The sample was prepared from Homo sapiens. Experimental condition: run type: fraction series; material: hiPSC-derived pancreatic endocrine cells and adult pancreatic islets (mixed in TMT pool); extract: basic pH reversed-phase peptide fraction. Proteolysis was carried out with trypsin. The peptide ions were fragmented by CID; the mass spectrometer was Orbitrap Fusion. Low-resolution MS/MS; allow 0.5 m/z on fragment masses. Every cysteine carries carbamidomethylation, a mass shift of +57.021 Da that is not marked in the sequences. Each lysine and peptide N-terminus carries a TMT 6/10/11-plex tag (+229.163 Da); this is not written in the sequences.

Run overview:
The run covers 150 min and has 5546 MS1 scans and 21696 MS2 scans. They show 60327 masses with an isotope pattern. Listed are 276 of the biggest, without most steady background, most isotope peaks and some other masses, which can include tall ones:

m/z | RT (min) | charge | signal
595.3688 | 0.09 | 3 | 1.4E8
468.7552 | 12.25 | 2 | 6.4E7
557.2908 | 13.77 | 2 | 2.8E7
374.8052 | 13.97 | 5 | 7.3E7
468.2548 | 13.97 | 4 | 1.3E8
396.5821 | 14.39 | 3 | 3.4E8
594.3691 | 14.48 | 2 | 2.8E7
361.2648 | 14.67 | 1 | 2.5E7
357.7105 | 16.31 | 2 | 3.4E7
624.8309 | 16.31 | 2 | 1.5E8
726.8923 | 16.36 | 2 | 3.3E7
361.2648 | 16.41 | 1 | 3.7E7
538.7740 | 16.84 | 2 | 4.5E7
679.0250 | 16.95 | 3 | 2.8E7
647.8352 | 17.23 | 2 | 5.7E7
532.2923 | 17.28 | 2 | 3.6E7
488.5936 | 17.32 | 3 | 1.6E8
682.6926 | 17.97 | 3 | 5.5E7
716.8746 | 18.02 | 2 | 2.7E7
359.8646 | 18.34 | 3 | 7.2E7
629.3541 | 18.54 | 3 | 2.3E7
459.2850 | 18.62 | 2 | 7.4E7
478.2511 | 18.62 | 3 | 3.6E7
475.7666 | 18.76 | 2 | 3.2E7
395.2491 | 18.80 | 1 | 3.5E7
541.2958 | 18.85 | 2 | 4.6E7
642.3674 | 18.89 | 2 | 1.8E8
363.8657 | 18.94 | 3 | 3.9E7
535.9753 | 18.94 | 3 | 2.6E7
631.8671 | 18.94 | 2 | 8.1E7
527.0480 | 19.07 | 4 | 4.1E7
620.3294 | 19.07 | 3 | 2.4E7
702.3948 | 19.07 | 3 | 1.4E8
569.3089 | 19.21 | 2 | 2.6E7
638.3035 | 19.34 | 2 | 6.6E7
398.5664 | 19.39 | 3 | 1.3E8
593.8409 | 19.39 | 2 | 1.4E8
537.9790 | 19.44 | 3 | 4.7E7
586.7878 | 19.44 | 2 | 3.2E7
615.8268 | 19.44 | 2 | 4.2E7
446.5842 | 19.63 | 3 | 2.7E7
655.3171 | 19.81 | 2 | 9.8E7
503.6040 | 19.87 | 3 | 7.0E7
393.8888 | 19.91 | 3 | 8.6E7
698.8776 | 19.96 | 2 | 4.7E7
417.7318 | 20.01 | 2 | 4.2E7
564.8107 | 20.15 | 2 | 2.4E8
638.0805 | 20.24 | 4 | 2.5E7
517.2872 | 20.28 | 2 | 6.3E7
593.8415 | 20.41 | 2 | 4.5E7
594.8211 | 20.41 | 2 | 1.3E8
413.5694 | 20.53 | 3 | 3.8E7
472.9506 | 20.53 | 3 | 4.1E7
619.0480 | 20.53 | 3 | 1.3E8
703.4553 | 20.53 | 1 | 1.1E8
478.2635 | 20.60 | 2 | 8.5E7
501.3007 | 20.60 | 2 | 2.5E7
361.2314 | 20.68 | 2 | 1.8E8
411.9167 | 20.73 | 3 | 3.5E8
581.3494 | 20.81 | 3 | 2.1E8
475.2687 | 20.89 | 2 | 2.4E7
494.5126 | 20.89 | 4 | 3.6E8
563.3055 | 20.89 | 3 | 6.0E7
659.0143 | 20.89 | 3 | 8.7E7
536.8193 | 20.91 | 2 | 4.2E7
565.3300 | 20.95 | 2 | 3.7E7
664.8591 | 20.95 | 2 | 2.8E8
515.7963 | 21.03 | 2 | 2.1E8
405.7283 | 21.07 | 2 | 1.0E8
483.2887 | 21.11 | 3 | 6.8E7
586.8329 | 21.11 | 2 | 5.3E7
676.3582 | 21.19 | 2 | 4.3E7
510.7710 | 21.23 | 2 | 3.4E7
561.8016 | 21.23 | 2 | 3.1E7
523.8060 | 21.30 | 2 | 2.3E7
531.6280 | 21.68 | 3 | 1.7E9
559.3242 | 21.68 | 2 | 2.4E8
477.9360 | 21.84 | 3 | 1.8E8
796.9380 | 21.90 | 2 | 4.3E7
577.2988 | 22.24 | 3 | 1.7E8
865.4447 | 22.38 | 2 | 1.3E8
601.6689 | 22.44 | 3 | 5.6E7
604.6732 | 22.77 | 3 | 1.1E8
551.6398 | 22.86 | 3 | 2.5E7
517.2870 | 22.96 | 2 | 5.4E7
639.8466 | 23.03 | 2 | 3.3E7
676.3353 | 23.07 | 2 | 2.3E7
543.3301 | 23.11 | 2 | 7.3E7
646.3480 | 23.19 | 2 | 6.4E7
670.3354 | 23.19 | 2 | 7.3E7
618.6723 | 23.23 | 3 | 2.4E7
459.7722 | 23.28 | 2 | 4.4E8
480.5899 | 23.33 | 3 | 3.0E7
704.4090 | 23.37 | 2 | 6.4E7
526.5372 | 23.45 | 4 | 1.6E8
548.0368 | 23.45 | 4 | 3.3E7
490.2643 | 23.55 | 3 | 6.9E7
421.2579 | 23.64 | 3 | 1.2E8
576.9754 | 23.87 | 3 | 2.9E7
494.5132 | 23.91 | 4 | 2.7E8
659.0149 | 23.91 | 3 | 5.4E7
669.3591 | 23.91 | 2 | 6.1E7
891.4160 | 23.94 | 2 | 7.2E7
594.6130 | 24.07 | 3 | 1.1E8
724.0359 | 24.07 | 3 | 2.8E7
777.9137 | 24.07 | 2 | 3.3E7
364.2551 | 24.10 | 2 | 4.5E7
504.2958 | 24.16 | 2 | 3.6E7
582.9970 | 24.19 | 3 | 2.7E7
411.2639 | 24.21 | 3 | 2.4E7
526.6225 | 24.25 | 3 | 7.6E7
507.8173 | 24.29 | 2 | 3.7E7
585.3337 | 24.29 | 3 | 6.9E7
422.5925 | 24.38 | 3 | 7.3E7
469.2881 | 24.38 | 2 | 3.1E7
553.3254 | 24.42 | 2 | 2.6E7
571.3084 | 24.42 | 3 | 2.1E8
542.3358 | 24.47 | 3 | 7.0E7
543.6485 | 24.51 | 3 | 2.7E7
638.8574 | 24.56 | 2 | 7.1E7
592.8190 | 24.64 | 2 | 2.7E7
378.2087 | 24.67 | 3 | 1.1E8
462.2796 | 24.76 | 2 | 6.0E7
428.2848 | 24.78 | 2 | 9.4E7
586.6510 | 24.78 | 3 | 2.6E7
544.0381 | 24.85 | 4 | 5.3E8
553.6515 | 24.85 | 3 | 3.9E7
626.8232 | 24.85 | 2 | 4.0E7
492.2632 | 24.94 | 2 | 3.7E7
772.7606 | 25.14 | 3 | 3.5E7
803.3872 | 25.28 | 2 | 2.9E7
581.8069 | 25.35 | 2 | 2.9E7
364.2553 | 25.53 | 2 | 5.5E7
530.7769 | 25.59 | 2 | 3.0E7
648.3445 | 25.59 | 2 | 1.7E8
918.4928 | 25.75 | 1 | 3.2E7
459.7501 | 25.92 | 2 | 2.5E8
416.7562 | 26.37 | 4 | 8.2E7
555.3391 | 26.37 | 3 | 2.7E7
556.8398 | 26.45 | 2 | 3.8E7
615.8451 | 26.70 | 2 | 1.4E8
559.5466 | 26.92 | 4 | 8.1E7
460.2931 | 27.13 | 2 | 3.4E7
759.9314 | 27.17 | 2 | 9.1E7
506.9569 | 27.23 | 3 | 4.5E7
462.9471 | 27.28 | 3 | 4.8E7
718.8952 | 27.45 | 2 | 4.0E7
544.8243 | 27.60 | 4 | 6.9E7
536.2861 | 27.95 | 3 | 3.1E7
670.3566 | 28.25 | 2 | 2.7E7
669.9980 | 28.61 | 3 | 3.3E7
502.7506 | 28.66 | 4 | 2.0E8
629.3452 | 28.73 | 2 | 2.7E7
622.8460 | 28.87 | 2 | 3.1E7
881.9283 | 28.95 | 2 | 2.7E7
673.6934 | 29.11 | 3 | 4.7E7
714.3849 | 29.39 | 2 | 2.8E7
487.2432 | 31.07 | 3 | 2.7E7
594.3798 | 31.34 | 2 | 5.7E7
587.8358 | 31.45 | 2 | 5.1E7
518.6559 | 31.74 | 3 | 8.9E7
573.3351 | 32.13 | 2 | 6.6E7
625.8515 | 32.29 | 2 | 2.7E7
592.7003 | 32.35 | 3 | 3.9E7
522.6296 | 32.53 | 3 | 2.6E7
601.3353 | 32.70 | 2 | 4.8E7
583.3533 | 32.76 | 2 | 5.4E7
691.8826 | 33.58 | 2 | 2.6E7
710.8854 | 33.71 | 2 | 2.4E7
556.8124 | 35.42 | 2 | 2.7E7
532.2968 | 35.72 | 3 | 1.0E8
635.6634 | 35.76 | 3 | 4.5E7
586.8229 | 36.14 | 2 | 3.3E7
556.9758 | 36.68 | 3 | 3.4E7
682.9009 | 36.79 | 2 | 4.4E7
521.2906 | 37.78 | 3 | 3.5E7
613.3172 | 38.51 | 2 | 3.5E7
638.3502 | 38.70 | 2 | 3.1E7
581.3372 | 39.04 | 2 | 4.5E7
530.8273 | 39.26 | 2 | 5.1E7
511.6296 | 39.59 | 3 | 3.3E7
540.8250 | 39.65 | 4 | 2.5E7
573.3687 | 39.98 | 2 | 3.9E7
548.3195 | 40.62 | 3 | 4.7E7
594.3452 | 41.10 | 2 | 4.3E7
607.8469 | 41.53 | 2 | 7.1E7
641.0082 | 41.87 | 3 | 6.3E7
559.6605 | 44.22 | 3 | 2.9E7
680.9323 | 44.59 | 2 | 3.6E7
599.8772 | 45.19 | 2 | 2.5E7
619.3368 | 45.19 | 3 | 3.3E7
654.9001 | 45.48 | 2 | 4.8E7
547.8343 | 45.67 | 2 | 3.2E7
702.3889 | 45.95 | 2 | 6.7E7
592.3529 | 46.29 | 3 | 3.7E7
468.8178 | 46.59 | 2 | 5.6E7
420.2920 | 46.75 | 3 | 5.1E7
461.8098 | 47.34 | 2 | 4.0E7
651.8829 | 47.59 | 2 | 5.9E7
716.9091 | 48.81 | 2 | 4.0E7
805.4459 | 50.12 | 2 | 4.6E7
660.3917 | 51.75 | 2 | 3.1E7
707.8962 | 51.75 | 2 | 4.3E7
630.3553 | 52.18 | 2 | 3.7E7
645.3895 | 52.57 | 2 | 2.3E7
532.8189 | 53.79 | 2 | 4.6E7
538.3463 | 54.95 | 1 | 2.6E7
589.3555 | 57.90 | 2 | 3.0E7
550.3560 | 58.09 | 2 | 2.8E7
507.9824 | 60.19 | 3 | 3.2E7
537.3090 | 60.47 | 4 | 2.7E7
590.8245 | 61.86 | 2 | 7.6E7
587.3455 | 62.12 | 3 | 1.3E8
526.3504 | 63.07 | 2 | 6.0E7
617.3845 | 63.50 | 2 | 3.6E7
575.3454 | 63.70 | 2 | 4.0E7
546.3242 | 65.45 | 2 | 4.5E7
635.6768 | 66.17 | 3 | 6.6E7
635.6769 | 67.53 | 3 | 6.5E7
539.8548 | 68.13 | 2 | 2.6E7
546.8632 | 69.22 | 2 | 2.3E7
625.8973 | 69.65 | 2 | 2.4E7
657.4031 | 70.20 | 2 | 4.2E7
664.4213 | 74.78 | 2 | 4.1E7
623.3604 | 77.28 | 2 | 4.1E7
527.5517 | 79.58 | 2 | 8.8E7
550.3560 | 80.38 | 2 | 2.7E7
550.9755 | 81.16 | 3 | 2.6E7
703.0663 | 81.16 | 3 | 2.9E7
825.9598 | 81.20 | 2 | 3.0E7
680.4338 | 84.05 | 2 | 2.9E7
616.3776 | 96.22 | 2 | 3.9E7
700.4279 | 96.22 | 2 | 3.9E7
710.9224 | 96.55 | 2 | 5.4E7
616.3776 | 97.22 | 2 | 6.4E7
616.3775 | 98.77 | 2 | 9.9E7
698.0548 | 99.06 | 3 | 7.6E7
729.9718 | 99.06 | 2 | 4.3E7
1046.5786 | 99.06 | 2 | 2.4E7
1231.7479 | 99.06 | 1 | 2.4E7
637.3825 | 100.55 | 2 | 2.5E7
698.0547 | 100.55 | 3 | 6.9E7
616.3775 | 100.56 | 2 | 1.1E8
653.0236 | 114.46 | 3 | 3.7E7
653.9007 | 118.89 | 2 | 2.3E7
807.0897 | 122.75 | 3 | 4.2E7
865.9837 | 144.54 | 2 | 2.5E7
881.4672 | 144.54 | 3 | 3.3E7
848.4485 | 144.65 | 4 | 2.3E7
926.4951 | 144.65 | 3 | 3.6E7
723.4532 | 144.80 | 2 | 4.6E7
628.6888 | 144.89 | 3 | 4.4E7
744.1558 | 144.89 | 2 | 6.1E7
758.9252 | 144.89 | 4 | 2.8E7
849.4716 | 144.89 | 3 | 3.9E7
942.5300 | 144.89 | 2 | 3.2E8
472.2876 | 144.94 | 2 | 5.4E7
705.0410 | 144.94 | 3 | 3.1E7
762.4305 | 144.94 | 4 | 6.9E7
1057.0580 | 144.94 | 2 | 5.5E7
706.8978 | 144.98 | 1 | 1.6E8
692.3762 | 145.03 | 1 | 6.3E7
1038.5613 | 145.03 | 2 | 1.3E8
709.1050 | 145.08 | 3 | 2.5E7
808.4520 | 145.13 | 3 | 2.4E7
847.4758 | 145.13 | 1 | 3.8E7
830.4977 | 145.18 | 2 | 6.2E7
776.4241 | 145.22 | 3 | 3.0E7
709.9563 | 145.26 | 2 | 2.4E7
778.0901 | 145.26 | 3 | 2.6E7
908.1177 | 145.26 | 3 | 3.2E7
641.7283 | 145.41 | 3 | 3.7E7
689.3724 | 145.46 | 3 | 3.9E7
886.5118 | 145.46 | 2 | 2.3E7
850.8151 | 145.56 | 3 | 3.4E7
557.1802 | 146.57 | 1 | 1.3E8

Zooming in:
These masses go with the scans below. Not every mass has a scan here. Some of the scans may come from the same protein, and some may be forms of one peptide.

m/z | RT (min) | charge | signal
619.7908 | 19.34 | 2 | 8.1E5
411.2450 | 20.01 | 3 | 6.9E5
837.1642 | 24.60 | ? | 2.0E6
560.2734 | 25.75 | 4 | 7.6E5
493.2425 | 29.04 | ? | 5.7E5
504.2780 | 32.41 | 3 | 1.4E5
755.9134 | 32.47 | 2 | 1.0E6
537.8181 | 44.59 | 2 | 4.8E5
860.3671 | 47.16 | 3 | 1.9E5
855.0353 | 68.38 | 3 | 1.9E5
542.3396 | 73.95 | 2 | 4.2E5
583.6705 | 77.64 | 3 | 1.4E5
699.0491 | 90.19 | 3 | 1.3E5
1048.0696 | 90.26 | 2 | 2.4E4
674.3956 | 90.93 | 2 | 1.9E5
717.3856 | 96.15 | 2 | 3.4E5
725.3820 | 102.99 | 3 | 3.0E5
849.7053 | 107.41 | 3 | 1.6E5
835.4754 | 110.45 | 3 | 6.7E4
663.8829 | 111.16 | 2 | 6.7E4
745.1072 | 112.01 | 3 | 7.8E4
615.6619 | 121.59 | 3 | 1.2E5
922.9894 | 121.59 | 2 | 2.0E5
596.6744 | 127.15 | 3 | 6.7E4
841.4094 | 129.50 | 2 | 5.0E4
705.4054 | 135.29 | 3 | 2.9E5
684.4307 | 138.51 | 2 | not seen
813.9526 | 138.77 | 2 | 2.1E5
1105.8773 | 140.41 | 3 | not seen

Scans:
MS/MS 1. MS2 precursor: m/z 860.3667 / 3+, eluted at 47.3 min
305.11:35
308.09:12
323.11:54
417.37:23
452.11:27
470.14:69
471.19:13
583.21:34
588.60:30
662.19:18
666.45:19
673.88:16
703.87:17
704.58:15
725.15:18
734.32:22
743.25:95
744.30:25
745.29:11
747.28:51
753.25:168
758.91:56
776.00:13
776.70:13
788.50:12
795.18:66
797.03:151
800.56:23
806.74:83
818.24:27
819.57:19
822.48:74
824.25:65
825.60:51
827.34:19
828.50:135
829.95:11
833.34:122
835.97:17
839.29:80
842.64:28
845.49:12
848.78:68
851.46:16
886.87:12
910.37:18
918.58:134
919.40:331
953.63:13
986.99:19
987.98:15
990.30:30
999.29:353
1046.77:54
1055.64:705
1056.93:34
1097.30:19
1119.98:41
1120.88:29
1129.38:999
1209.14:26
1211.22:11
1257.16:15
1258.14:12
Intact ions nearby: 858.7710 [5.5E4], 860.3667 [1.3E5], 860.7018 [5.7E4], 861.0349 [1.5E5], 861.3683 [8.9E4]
Shortlist: {"NTAAM[Oxidation]VCSLENRDECLM[Oxidation]CGS": "90%"}
Source protein: Ribonucleoside-diphosphate reductase large subunit (RRM1, P23921)
Fragment ions: 323.11 = y3; 470.14 = y4; 583.21 = y5; 743.25 = y6; 734.32 = b5; 833.34 = b6; 797.03 = b12^2; 919.40 = b14^2; 999.29 = b15^2; 1055.64 = b16^2; 1129.38 = b17^2; 1209.14 = b18^2; 305.11 = y3-H2O; 452.11 = y4-H2O; 1119.98 = b17-H2O^2; 471.19 = y4 isotope; 744.30 = y6 isotope

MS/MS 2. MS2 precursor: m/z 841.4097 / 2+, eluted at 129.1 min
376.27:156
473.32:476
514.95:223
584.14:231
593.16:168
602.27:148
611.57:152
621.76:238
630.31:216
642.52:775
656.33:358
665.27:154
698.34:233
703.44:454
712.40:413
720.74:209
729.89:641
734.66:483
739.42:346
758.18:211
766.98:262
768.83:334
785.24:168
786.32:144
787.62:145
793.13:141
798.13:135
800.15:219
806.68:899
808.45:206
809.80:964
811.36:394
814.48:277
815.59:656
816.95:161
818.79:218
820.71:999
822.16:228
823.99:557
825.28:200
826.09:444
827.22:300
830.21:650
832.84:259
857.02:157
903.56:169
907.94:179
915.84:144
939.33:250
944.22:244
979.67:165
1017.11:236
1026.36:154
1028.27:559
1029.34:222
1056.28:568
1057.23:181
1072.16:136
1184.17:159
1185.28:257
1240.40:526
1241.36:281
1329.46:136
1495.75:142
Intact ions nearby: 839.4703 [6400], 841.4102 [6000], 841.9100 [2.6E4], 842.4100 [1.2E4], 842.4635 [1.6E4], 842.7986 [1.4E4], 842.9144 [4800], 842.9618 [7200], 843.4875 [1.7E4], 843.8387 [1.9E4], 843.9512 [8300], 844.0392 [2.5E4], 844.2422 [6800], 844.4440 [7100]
Shortlist: {"YYTQAGGTLGSFGM": "90%"}
Source protein: Gamma-tubulin complex component 4 (TUBGCP4, Q9UGJ1)
Fragment ions: 712.40 = y7; 826.09 = y9; 785.24 = b4; 593.16 = y6-H2O; 827.22 = y9 isotope

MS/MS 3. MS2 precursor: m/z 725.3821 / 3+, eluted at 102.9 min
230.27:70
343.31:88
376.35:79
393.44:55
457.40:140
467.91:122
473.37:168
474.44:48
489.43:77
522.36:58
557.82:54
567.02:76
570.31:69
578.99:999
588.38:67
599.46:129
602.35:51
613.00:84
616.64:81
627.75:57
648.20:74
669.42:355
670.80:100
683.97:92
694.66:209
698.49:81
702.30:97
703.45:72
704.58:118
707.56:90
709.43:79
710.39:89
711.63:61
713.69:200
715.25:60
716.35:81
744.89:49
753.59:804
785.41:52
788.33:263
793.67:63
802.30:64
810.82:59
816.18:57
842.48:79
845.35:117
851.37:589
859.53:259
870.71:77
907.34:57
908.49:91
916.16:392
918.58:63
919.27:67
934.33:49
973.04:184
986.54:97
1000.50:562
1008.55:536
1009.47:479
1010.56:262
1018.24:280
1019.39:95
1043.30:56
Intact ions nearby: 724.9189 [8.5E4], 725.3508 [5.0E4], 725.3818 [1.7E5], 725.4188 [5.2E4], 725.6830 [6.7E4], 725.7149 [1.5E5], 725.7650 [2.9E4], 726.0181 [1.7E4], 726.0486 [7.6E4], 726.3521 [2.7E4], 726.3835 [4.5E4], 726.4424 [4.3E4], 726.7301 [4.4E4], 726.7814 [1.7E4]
Shortlist: {"LNPDFSDAKENFYR": "99%"}
Source protein: Protein arginine N-methyltransferase 9 (PRMT9, Q6P2P2)
Fragment ions: 599.46 = y4; 578.99 = y7^2; 753.59 = y10^2; 859.53 = y12^2; 916.16 = y13^2; 343.31 = b1; 457.40 = b2; 669.42 = b4; 845.35 = b11^2; 919.27 = b12^2; 1000.50 = b13^2; 710.39 = y5-H2O

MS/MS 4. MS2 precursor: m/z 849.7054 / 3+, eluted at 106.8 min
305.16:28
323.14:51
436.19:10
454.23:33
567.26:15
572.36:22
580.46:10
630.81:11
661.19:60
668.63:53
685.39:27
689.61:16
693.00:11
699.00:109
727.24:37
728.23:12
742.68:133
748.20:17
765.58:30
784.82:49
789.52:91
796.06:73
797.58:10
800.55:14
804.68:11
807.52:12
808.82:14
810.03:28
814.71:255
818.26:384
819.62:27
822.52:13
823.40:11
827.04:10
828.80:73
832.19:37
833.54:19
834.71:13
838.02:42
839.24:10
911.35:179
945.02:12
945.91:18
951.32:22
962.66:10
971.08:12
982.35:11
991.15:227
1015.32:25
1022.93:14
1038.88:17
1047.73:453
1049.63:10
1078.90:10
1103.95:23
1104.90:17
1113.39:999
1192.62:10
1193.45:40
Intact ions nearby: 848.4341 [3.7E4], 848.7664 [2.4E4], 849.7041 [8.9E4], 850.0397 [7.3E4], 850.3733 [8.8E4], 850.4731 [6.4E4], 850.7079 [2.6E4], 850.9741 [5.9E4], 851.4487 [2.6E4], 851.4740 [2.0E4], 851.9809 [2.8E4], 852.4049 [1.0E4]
Shortlist: {"NTAAMVCSLENRDECLMCGS": "90%"}
Source protein: Ribonucleoside-diphosphate reductase large subunit (RRM1, P23921)
Fragment ions: 323.14 = y3; 454.23 = y4; 727.24 = y6; 742.68 = y12^2; 911.35 = b14^2; 991.15 = b15^2; 1047.73 = b16^2; 1113.39 = b17^2; 305.16 = y3-H2O; 728.23 = y6 isotope

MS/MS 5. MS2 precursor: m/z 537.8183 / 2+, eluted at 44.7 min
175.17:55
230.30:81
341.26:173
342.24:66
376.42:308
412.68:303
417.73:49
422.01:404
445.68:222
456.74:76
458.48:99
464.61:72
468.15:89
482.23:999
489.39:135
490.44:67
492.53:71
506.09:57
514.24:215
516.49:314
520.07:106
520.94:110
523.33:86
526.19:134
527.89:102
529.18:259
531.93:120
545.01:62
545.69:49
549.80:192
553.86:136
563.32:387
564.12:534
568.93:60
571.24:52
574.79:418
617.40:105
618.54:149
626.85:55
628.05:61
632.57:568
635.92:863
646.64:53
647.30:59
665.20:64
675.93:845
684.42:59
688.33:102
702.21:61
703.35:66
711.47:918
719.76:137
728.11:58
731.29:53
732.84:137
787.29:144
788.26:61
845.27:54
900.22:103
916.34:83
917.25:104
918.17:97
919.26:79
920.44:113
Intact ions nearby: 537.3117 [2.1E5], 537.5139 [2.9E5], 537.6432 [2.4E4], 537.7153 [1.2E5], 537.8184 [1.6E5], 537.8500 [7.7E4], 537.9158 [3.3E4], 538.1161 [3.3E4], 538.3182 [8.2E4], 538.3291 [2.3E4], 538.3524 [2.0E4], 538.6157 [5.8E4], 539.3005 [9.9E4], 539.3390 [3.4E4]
Shortlist: {"NICAVLR": "90%"}
Source protein: Unhealthy ribosome biogenesis protein 2 homolog (URB2, Q14146)
Fragment ions: 175.17 = y1; 458.48 = y4; 618.54 = y5; 731.29 = y6; 617.40 = b3; 688.33 = b4; 787.29 = b5; 788.26 = b5 isotope

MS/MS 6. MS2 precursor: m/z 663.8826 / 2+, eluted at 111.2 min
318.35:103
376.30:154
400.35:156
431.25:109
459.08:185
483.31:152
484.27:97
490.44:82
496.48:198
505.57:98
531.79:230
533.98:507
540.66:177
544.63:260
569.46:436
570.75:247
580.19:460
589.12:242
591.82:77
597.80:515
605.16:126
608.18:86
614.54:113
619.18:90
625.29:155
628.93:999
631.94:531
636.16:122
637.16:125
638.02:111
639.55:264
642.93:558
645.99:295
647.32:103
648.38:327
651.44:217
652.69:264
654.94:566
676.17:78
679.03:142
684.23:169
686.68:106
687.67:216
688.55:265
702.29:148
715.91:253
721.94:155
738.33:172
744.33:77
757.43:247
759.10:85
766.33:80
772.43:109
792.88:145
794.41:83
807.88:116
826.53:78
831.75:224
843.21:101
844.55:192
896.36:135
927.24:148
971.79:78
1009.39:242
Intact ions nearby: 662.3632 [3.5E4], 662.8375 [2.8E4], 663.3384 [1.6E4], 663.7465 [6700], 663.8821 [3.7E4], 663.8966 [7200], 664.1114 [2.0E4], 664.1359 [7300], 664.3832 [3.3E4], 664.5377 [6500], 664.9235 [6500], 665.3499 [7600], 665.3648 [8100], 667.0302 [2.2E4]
Shortlist: {"GLPQLGTLGAGN": "99%"}
Source protein: RNA-splicing ligase RtcB homolog (RTCB, Q9Y3I0)
Fragment ions: 589.12 = y7; 702.29 = y8; 927.24 = y10; 625.29 = b4; 738.33 = b5; 896.36 = b7; 1009.39 = b8; 684.23 = y8-H2O; 608.18 = b4-NH3; 654.94 = parent-H2O^2

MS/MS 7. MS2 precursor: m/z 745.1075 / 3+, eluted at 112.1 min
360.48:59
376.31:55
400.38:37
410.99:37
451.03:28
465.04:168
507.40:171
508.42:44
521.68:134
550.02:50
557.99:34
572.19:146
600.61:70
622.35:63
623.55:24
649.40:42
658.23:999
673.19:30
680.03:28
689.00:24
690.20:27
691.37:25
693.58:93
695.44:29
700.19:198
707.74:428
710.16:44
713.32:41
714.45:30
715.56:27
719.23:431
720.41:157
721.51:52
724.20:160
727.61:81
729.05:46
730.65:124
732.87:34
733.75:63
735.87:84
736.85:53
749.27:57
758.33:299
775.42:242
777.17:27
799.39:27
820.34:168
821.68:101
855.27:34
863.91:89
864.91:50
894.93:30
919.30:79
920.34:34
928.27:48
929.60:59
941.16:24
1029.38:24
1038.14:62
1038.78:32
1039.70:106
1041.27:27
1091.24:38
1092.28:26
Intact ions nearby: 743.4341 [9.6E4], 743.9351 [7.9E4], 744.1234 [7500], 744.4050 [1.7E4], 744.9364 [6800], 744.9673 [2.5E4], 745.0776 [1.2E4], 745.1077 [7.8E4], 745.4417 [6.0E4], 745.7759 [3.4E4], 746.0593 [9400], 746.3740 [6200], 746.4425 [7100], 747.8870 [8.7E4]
Shortlist: {"KVIELTGDVTPDMK": "99%"}
Source protein: Activating signal cointegrator 1 complex subunit 3 (ASCC3, Q8N3C0)
Fragment ions: 376.31 = y1; 507.40 = y2; 622.35 = y3; 719.23 = y4; 820.34 = y5; 919.30 = y6; 799.39 = b3; 465.04 = b4^2; 521.68 = b5^2; 572.19 = b6^2; 707.74 = b9^2; 758.33 = b10^2; 863.91 = b12^2; 929.60 = b13^2; 658.23 = b8^2 or a2; 508.42 = y2 isotope; 720.41 = y4 isotope; 920.34 = y6 isotope

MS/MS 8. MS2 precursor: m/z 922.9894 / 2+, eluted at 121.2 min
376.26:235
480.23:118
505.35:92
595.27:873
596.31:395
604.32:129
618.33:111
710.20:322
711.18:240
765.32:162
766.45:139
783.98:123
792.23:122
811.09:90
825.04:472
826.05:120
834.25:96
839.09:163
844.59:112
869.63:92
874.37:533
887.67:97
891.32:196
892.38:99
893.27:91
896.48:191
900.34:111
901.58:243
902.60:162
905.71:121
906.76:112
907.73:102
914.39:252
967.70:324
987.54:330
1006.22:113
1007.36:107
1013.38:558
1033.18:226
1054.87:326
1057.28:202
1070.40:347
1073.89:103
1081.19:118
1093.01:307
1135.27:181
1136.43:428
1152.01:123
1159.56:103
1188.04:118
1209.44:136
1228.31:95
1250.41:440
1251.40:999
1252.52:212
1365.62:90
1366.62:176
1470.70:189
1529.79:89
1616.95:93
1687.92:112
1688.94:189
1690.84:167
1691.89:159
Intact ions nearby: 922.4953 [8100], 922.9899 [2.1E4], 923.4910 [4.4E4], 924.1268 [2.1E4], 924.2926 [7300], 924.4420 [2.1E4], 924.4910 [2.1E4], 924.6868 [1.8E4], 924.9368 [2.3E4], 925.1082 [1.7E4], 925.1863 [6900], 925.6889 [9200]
Shortlist: {"SYN[Deamidated]DELQFLEK": "99%"}
Source protein: RNA-splicing ligase RtcB homolog (RTCB, Q9Y3I0)
Fragment ions: 376.26 = y1; 505.35 = y2; 618.33 = y3; 765.32 = y4; 1250.41 = y8; 1365.62 = y9; 480.23 = b2; 595.27 = b3; 710.20 = b4; 1209.44 = b8-H2O; 596.31 = b3 isotope

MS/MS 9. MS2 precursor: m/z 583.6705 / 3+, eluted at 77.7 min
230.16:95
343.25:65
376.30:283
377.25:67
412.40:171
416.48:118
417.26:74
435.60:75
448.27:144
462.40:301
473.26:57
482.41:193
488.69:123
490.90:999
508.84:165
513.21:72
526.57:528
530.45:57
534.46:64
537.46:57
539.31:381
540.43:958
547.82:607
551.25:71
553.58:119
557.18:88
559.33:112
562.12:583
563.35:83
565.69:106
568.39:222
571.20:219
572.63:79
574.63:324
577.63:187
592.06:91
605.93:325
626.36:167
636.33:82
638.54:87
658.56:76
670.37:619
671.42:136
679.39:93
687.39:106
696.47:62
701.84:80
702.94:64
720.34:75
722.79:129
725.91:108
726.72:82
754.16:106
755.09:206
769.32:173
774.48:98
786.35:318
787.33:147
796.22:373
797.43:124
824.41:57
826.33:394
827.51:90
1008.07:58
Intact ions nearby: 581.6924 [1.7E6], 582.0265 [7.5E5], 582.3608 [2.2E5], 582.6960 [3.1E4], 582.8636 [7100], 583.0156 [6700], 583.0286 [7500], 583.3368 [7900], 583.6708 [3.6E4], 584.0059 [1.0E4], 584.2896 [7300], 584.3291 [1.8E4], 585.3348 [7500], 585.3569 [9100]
Shortlist: {"ILAVCHGVMYK": "99%"}
Source protein: Gamma-tubulin complex component 4 (TUBGCP4, Q9UGJ1)
Fragment ions: 376.30 = y1; 539.31 = y2; 670.37 = y3; 769.32 = y4; 826.33 = y5; 482.41 = y6^2; 562.12 = y7^2; 343.25 = b1; 626.36 = b4; 786.35 = b5; 462.40 = b6^2; 490.90 = b7^2; 540.43 = b8^2; 605.93 = b9^2; 687.39 = b10^2; 577.63 = parent-H2O^3; 377.25 = y1 isotope; 671.42 = y3 isotope; 787.33 = b5 isotope; 827.51 = y5 isotope

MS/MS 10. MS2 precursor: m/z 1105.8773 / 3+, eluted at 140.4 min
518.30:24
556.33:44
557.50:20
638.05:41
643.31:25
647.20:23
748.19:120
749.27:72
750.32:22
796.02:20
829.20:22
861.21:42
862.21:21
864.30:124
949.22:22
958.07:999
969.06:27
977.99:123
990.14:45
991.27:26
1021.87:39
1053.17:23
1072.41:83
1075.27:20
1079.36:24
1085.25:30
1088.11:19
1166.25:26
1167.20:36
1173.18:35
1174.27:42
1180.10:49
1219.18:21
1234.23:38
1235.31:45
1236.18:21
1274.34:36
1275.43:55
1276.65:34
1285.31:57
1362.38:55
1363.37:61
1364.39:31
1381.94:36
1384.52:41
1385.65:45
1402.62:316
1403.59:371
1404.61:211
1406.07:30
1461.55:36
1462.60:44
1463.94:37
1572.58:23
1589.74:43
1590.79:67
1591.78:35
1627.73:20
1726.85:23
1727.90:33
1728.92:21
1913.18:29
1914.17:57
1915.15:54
Shortlist: {"NLVSWESQTQPQVQVQDEEITEDDLR": "99%"}
Source protein: Syntaxin-7 (STX7, O15400)
Fragment ions: 518.30 = y4; 647.20 = y5; 748.19 = y6; 861.21 = y7; 1362.38 = y11; 1461.55 = y12; 1589.74 = y13; 1072.41 = y18^2; 556.33 = b3; 643.31 = b4; 829.20 = b5; 1274.34 = b9; 1402.62 = b10; 1627.73 = b12; 1726.85 = b13; 864.30 = b13^2; 977.99 = b15^2; 1572.58 = y13-NH3; 1384.52 = b10-H2O; 557.50 = b3 isotope; 749.27 = y6 isotope; 862.21 = y7 isotope

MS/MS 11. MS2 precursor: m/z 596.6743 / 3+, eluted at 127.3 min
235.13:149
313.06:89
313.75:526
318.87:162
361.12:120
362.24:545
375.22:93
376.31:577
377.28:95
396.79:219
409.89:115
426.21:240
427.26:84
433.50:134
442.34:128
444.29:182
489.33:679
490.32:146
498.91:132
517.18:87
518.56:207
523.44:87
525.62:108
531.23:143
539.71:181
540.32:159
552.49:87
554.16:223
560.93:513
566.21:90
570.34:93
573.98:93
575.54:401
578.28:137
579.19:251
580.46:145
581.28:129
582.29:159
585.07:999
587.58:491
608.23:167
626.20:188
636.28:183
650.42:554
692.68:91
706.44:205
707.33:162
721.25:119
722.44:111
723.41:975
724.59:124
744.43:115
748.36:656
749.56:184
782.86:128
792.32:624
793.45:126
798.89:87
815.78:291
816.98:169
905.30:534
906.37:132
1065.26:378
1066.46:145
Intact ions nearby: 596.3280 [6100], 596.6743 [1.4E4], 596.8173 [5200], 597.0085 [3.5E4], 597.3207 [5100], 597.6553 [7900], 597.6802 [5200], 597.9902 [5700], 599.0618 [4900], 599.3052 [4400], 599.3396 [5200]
Shortlist: {"AFCLALCPHLK": "99%"}
Source protein: Zinc finger FYVE domain-containing protein 9 (ZFYVE9, O95405)
Fragment ions: 376.31 = y1; 489.33 = y2; 626.20 = y3; 313.75 = y3^2; 723.41 = y4; 362.24 = y4^2; 442.34 = y5^2; 498.91 = y6^2; 744.43 = y10^2; 608.23 = b3; 721.25 = b4; 792.32 = b5; 396.79 = b5^2; 905.30 = b6; 1065.26 = b7; 650.42 = b9^2; 444.29 = b6-H2O^2; 377.28 = y1 isotope; 490.32 = y2 isotope; 724.59 = y4 isotope; 793.45 = b5 isotope; 906.37 = b6 isotope

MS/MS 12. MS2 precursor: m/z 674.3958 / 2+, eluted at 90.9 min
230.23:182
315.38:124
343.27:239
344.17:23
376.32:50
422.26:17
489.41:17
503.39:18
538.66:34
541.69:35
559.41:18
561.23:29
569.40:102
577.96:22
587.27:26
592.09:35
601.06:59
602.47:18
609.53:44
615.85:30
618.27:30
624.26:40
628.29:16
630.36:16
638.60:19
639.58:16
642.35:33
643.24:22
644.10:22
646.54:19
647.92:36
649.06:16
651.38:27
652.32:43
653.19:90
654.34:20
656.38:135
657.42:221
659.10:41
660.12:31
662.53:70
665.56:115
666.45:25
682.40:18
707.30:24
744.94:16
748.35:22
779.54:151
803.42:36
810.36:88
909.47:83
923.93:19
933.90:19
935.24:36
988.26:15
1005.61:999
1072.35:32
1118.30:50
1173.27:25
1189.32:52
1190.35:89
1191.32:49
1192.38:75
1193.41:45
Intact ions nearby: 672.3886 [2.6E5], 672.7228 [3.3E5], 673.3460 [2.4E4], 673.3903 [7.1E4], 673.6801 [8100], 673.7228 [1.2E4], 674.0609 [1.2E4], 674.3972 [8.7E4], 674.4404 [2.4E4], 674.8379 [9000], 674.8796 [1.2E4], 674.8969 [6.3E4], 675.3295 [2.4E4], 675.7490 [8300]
Shortlist: {"LPELQVYTR": "99%"}
Source protein: Surfeit locus protein 2 (SURF2, Q15527)
Fragment ions: 779.54 = y6; 1005.61 = y8; 343.27 = b1; 569.40 = b3; 810.36 = b5; 909.47 = b6; 315.38 = a1; 665.56 = parent-H2O^2

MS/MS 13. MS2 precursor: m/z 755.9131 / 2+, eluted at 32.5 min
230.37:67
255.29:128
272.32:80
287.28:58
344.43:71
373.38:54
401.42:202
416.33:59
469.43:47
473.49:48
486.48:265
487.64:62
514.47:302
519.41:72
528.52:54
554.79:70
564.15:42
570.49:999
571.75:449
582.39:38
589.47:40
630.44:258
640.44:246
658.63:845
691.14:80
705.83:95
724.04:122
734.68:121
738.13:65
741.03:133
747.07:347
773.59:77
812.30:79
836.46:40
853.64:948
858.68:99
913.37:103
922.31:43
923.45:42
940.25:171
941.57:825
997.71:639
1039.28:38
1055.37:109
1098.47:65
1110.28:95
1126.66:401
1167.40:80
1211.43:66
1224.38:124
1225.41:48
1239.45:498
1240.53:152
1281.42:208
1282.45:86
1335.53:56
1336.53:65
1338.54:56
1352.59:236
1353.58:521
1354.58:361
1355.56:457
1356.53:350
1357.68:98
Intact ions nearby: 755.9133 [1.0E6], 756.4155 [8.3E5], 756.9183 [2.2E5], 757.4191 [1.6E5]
Shortlist: {"GGGLGSPGEGGALPR": "99%"}
Source protein: Cytoplasmic tRNA 2-thiolation protein 1 (CTU1, Q7Z7A3)
Fragment ions: 272.32 = y2; 570.49 = y6; 853.64 = y9; 997.71 = y11; 287.28 = b1; 344.43 = b2; 401.42 = b3; 514.47 = b4; 571.75 = b5; 658.63 = b6; 941.57 = b9; 1126.66 = b12; 255.29 = y2-NH3; 836.46 = y9-NH3; 640.44 = b6-H2O; 373.38 = a3; 486.48 = a4; 630.44 = a6; 747.07 = parent-H2O^2

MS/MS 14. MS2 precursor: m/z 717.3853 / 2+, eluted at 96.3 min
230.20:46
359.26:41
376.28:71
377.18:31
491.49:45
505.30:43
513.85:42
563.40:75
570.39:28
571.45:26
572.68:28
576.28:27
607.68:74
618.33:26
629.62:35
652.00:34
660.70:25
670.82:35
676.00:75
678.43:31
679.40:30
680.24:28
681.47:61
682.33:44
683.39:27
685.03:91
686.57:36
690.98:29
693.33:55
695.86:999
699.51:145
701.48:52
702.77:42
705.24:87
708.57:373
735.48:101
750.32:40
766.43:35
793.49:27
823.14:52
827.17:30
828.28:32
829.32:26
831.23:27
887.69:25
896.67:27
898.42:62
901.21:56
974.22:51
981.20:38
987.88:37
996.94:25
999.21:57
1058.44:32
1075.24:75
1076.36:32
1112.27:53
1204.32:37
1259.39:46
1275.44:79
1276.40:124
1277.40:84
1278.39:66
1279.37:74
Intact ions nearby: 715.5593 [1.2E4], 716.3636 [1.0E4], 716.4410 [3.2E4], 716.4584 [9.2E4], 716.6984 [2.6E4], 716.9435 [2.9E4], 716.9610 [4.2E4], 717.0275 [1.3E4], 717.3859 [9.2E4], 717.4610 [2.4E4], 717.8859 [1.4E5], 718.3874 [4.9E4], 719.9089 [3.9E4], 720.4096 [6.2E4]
Shortlist: {"ETFQYTLFR": "99%"}
Source protein: Protein arginine N-methyltransferase 9 (PRMT9, Q6P2P2)
Fragment ions: 699.51 = y5; 827.17 = y6; 974.22 = y7; 359.26 = b1; 735.48 = b4; 898.42 = b5; 999.21 = b6; 1259.39 = b8; 1058.44 = y8-NH3; 708.57 = parent-H2O^2

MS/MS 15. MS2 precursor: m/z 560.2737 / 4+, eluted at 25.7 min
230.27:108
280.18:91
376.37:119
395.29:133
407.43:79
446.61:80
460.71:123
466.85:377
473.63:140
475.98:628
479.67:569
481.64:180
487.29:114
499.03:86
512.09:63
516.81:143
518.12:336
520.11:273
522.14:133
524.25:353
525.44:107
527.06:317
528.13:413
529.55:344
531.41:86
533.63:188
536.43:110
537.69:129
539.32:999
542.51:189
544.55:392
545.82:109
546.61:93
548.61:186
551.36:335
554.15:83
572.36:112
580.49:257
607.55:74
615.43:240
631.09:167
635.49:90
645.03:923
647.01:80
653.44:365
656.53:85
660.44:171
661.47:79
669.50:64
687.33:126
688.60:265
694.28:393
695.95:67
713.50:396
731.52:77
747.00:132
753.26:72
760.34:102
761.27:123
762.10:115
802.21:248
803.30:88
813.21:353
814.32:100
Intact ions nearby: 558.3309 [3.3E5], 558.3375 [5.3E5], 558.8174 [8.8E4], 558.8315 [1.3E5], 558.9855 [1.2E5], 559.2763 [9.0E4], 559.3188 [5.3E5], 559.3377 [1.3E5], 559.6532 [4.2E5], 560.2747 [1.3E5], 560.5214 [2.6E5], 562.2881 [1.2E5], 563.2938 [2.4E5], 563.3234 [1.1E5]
Shortlist: {"AWAEDKEHCEEYGR": "99%"}
Source protein: RNA-splicing ligase RtcB homolog (RTCB, Q9Y3I0)
Fragment ions: 395.29 = y3; 524.25 = y4; 653.44 = y5; 813.21 = y6; 407.43 = y6^2; 479.67 = y9^3; 518.12 = y10^3; 487.29 = b2; 687.33 = b4; 802.21 = b5; 580.49 = b6^2; 645.03 = b7^2; 713.50 = b8^2; 529.55 = b9^3; 475.98 = y7^2 or b8^3; 525.44 = y4 isotope; 803.30 = b5 isotope; 814.32 = y6 isotope

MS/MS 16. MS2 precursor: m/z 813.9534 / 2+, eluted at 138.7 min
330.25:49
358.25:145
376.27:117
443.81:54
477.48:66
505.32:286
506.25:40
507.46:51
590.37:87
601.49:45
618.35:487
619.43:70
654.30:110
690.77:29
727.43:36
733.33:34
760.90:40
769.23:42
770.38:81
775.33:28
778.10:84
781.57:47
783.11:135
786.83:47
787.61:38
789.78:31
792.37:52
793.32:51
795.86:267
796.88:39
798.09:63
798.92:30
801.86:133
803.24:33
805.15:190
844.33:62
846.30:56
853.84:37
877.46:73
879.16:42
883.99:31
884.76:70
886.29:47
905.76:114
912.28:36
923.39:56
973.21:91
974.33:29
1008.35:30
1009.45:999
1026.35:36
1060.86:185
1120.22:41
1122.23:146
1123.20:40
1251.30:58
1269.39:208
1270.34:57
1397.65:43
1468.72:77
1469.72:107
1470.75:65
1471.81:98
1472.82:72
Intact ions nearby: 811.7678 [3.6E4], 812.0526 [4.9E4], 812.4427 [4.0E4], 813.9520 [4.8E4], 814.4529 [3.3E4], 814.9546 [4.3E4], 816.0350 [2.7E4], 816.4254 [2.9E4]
Shortlist: {"QFLPEEFMK": "99%"}
Source protein: Protein DENND6A (DENND6A, Q8IWF6)
Fragment ions: 376.27 = y1; 654.30 = y3; 783.11 = y4; 912.28 = y5; 1009.45 = y6; 1269.39 = y8; 358.25 = b1; 505.32 = b2; 618.35 = b3; 844.33 = b5; 973.21 = b6; 330.25 = a1; 590.37 = a3; 805.15 = parent-H2O^2; 506.25 = b2 isotope; 619.43 = b3 isotope; 974.33 = b6 isotope; 1270.34 = y8 isotope

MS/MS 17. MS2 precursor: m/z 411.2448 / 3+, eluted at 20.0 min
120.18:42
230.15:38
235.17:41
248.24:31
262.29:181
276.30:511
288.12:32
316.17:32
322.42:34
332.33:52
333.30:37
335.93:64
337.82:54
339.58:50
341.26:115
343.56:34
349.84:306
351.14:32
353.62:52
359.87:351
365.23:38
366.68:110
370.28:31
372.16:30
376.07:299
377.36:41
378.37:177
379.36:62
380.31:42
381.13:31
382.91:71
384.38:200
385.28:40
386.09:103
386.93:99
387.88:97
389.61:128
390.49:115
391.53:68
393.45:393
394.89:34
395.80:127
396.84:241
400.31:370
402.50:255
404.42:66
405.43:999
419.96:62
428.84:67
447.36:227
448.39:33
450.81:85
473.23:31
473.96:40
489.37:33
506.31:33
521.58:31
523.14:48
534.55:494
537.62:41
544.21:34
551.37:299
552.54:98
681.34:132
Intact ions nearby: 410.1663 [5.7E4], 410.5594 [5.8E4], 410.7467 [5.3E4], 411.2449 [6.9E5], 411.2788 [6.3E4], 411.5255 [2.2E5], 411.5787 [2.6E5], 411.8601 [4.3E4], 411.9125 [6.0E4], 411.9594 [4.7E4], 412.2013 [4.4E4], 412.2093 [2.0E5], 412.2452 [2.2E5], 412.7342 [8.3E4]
Shortlist: {"SPHFSAK": "85%"}
Source protein: Ubiquitin carboxyl-terminal hydrolase 24 (USP24, Q9UPU5)
Fragment ions: 376.07 = y1; 447.36 = y2; 534.55 = y3; 681.34 = y4; 341.26 = y4^2; 551.37 = b3; 276.30 = b3^2; 349.84 = b4^2; 393.45 = b5^2; 384.38 = b5-H2O^2; 405.43 = parent-H2O^3; 120.18 = imm(F); 448.39 = y2 isotope; 552.54 = b3 isotope

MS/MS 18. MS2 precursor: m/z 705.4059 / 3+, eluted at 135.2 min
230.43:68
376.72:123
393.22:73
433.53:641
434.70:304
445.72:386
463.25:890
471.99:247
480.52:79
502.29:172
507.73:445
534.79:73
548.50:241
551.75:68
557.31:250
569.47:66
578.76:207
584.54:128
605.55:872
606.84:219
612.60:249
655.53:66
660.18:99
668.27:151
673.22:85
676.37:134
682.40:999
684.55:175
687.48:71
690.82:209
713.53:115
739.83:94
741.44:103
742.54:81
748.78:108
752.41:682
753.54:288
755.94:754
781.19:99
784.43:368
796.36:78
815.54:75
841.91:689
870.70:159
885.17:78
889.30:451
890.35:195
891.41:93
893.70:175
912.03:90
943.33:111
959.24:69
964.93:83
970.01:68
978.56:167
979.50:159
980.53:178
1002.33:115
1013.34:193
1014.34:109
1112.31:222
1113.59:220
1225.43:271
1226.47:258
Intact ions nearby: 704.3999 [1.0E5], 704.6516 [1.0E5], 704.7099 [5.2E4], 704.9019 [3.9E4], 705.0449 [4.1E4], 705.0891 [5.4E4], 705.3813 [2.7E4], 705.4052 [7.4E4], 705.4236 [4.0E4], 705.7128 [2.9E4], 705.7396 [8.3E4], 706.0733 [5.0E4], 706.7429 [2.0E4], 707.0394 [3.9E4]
Shortlist: {"VAAIEATGAVIHFGN[Deamidated]GK": "99%"}
Source protein: Dynein axonemal assembly factor 5 (DNAAF5, Q86Y56)
Fragment ions: 433.53 = y2; 605.55 = y4; 752.41 = y5; 376.72 = y5^2; 889.30 = y6; 1002.33 = y7; 551.75 = y8^2; 893.70 = y16^2; 584.54 = b4; 713.53 = b5; 784.43 = b6; 471.99 = b8^2; 507.73 = b9^2; 557.31 = b10^2; 682.40 = b12^2; 841.91 = b15^2; 753.54 = y5 isotope; 890.35 = y6 isotope

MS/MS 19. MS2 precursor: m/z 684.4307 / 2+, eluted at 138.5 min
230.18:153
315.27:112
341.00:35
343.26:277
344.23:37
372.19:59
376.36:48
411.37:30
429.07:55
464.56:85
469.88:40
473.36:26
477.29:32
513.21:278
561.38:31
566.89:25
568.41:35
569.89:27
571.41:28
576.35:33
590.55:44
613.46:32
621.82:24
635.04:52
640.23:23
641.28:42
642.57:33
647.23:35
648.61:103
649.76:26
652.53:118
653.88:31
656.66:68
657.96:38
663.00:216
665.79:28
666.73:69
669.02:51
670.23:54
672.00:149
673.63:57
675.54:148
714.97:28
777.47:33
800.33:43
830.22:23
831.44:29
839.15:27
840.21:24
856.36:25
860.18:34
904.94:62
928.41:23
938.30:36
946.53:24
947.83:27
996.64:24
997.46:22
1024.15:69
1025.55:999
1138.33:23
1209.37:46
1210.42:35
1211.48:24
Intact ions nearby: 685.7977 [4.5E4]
Shortlist: {"LPQISAVLAAR": "85%"}
Source protein: Solute carrier family 66 member 3 (SLC66A3, Q8N755)
Fragment ions: 800.33 = y8; 928.41 = y9; 464.56 = y9^2; 1025.55 = y10; 513.21 = y10^2; 343.26 = b1; 568.41 = b3; 315.27 = a1; 675.54 = parent-H2O^2

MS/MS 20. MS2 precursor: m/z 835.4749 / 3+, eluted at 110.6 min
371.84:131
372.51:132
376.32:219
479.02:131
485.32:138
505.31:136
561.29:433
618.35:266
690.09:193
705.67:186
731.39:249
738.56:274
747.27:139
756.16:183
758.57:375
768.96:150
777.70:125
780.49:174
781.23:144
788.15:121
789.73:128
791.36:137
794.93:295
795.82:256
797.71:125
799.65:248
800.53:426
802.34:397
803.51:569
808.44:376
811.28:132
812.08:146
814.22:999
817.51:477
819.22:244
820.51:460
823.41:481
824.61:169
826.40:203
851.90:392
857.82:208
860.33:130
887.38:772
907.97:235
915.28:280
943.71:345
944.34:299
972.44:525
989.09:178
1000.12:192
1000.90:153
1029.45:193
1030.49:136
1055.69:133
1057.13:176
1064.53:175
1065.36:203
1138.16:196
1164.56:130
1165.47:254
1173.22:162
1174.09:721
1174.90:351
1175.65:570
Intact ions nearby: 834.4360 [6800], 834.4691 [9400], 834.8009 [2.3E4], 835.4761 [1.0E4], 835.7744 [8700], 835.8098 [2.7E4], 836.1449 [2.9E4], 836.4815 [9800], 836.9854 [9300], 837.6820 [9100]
Shortlist: {"SEDEGIEKENLAILEK": "99%"}
Source protein: Ubiquitin-conjugating enzyme E2 Q2 (UBE2Q2, Q8WVN8)
Fragment ions: 376.32 = y1; 505.31 = y2; 618.35 = y3; 731.39 = y4; 802.34 = y5; 1029.45 = y7; 758.57 = y9^2; 823.41 = y10^2; 907.97 = y12^2; 972.44 = y13^2; 561.29 = b3; 690.09 = b4; 747.27 = b5; 860.33 = b6; 738.56 = b9^2; 851.90 = b11^2; 887.38 = b12^2; 943.71 = b13^2; 1065.36 = b15^2; 1030.49 = y7 isotope

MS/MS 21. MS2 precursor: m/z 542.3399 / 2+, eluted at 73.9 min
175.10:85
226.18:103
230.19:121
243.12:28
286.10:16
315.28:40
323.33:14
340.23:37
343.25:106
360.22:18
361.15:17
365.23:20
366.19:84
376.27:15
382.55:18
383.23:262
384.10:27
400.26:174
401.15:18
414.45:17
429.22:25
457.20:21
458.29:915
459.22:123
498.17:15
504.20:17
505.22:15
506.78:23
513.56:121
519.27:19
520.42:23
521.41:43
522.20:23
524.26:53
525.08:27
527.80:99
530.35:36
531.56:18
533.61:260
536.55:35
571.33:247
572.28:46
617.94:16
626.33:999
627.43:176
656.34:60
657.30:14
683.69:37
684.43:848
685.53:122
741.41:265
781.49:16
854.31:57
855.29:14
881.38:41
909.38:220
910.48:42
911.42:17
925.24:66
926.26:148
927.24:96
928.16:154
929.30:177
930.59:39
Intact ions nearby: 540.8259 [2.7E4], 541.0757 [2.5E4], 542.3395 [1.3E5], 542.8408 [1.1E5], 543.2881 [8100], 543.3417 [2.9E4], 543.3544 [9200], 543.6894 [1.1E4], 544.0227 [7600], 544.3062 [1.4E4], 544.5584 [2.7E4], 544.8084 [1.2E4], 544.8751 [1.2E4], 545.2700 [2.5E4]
Shortlist: {"LDLLPQR": "98%"}
Source protein: E3 ubiquitin-protein ligase CBL (CBL, P22681)
Fragment ions: 175.10 = y1; 400.26 = y3; 626.33 = y5; 741.41 = y6; 343.25 = b1; 458.29 = b2; 571.33 = b3; 684.43 = b4; 781.49 = b5; 383.23 = y3-NH3; 315.28 = a1; 656.34 = a4; 533.61 = parent-H2O^2; 384.10 = y3-NH3 isotope; 401.15 = y3 isotope; 459.22 = b2 isotope; 572.28 = b3 isotope; 627.43 = y5 isotope; 685.53 = b4 isotope

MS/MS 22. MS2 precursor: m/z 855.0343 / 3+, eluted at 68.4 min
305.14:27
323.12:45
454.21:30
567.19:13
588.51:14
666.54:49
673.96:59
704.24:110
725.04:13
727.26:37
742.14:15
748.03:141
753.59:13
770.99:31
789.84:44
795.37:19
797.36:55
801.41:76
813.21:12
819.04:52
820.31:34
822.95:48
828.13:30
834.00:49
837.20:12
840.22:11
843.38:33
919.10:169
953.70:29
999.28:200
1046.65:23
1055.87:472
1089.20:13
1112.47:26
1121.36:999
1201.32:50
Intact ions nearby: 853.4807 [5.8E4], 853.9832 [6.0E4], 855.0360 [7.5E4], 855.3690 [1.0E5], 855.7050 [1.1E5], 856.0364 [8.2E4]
Against scan 1, this peptide measures about 16.00 Da lighter. The peaks in common include scan 1's b14^2, b15^2, b16^2 and y3. Moved by the same mass, divided by the ion's charge: that scan's b17^2 to 1121.36, b18^2 to 1201.32, y4 to 454.21, y5 to 567.19, y6 to 727.26.
Shortlist: {"NTAAM[Oxidation]VCSLENRDECLMCGS": "90%"}
Source protein: Ribonucleoside-diphosphate reductase large subunit (RRM1, P23921)
Fragment ions: 323.12 = y3; 454.21 = y4; 567.19 = y5; 727.26 = y6; 919.10 = b14^2; 999.28 = b15^2; 1055.87 = b16^2; 1121.36 = b17^2; 1201.32 = b18^2; 305.14 = y3-H2O; 1046.65 = b16-H2O^2

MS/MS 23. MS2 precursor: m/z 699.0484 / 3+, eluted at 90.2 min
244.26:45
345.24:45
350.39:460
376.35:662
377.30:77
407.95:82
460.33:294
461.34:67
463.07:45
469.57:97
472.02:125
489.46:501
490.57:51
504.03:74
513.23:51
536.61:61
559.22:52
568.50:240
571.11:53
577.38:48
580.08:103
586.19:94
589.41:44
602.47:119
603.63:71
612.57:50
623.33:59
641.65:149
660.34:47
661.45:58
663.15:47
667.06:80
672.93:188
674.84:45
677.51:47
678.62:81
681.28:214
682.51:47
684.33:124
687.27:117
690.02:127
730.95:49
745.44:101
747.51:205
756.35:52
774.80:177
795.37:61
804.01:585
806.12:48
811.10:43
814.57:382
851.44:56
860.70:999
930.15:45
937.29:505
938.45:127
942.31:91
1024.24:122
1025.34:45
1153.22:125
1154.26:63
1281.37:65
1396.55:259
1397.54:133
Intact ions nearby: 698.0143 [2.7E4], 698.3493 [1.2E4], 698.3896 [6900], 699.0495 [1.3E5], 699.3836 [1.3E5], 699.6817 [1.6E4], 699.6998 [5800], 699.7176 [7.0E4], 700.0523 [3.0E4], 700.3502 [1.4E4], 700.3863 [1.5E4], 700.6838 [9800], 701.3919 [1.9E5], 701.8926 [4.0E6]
Shortlist: {"ELNSTYSEQDPLLK": "99%"}
Source protein: Small subunit processome component 20 homolog (UTP20, O75691)
Fragment ions: 376.35 = y1; 489.46 = y2; 602.47 = y3; 350.39 = y4^2; 814.57 = y5; 407.95 = y5^2; 942.31 = y6; 580.08 = y8^2; 661.45 = y9^2; 586.19 = b3; 937.29 = b6; 1024.24 = b7; 577.38 = b8^2; 1281.37 = b9; 641.65 = b9^2; 1396.55 = b10; 747.51 = b11^2; 804.01 = b12^2; 860.70 = b13^2; 681.28 = y4-H2O; 756.35 = b5-H2O; 690.02 = b10-H2O^2; 851.44 = b13-H2O^2; 472.02 = y6^2 or b2; 377.30 = y1 isotope; 490.57 = y2 isotope; 938.45 = b6 isotope; 1025.34 = b7 isotope; 1397.54 = b10 isotope

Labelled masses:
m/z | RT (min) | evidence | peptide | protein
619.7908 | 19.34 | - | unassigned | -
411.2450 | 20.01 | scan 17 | SPHFSAK | USP24
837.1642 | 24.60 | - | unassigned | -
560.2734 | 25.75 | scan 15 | AWAEDKEHCEEYGR | RTCB
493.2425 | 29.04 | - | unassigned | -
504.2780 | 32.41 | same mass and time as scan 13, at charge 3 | GGGLGSPGEGGALPR | CTU1
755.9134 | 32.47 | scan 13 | GGGLGSPGEGGALPR | CTU1
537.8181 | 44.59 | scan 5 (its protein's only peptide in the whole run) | NICAVLR | URB2 (rests on one peptide)
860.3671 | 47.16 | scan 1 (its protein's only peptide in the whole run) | NTAAM[Oxidation]VCSLENRDECLM[Oxidation]CGS | RRM1 (rests on one peptide)
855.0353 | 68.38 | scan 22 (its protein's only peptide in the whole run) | NTAAM[Oxidation]VCSLENRDECLMCGS | RRM1 (rests on one peptide)
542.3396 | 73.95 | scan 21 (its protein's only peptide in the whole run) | LDLLPQR | CBL (rests on one peptide)
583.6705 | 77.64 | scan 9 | ILAVCHGVMYK | TUBGCP4
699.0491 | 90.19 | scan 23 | ELNSTYSEQDPLLK | UTP20
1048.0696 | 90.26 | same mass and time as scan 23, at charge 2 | ELNSTYSEQDPLLK | UTP20
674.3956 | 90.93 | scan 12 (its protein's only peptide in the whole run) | LPELQVYTR | SURF2 (rests on one peptide)
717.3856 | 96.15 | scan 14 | ETFQYTLFR | PRMT9
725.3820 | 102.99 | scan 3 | LNPDFSDAKENFYR | PRMT9
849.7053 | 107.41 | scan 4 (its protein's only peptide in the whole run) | NTAAMVCSLENRDECLMCGS | RRM1 (rests on one peptide)
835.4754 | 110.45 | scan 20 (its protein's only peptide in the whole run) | SEDEGIEKENLAILEK | UBE2Q2 (rests on one peptide)
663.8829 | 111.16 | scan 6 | GLPQLGTLGAGN | RTCB
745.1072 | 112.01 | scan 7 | KVIELTGDVTPDMK | ASCC3
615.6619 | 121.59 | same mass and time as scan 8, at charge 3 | SYN[Deamidated]DELQFLEK | RTCB
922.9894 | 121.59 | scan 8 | SYN[Deamidated]DELQFLEK | RTCB
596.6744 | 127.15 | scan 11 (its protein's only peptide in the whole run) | AFCLALCPHLK | ZFYVE9 (rests on one peptide)
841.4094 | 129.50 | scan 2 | YYTQAGGTLGSFGM | TUBGCP4
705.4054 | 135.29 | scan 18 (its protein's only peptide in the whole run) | VAAIEATGAVIHFGN[Deamidated]GK | DNAAF5 (rests on one peptide)
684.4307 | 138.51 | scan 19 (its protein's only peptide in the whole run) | LPQISAVLAAR | SLC66A3 (rests on one peptide)
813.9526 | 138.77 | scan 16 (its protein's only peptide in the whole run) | QFLPEEFMK | DENND6A (rests on one peptide)
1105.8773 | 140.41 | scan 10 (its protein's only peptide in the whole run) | NLVSWESQTQPQVQVQDEEITEDDLR | STX7 (rests on one peptide)

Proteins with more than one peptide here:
- Scans 2 and 9: 2 peptides of Gamma-tubulin complex component 4 (TUBGCP4, Q9UGJ1). These scans cover residues 175-185 and 654-667 of its 667 residues.
- Scans 3 and 14: 2 peptides of Protein arginine N-methyltransferase 9 (PRMT9, Q6P2P2). These scans cover residues 64-72 and 130-143 of its 845 residues.
- Scans 6, 8 and 15: 3 peptides of RNA-splicing ligase RtcB homolog (RTCB, Q9Y3I0). These scans cover residues 4-14, 185-198 and 215-226 of its 505 residues.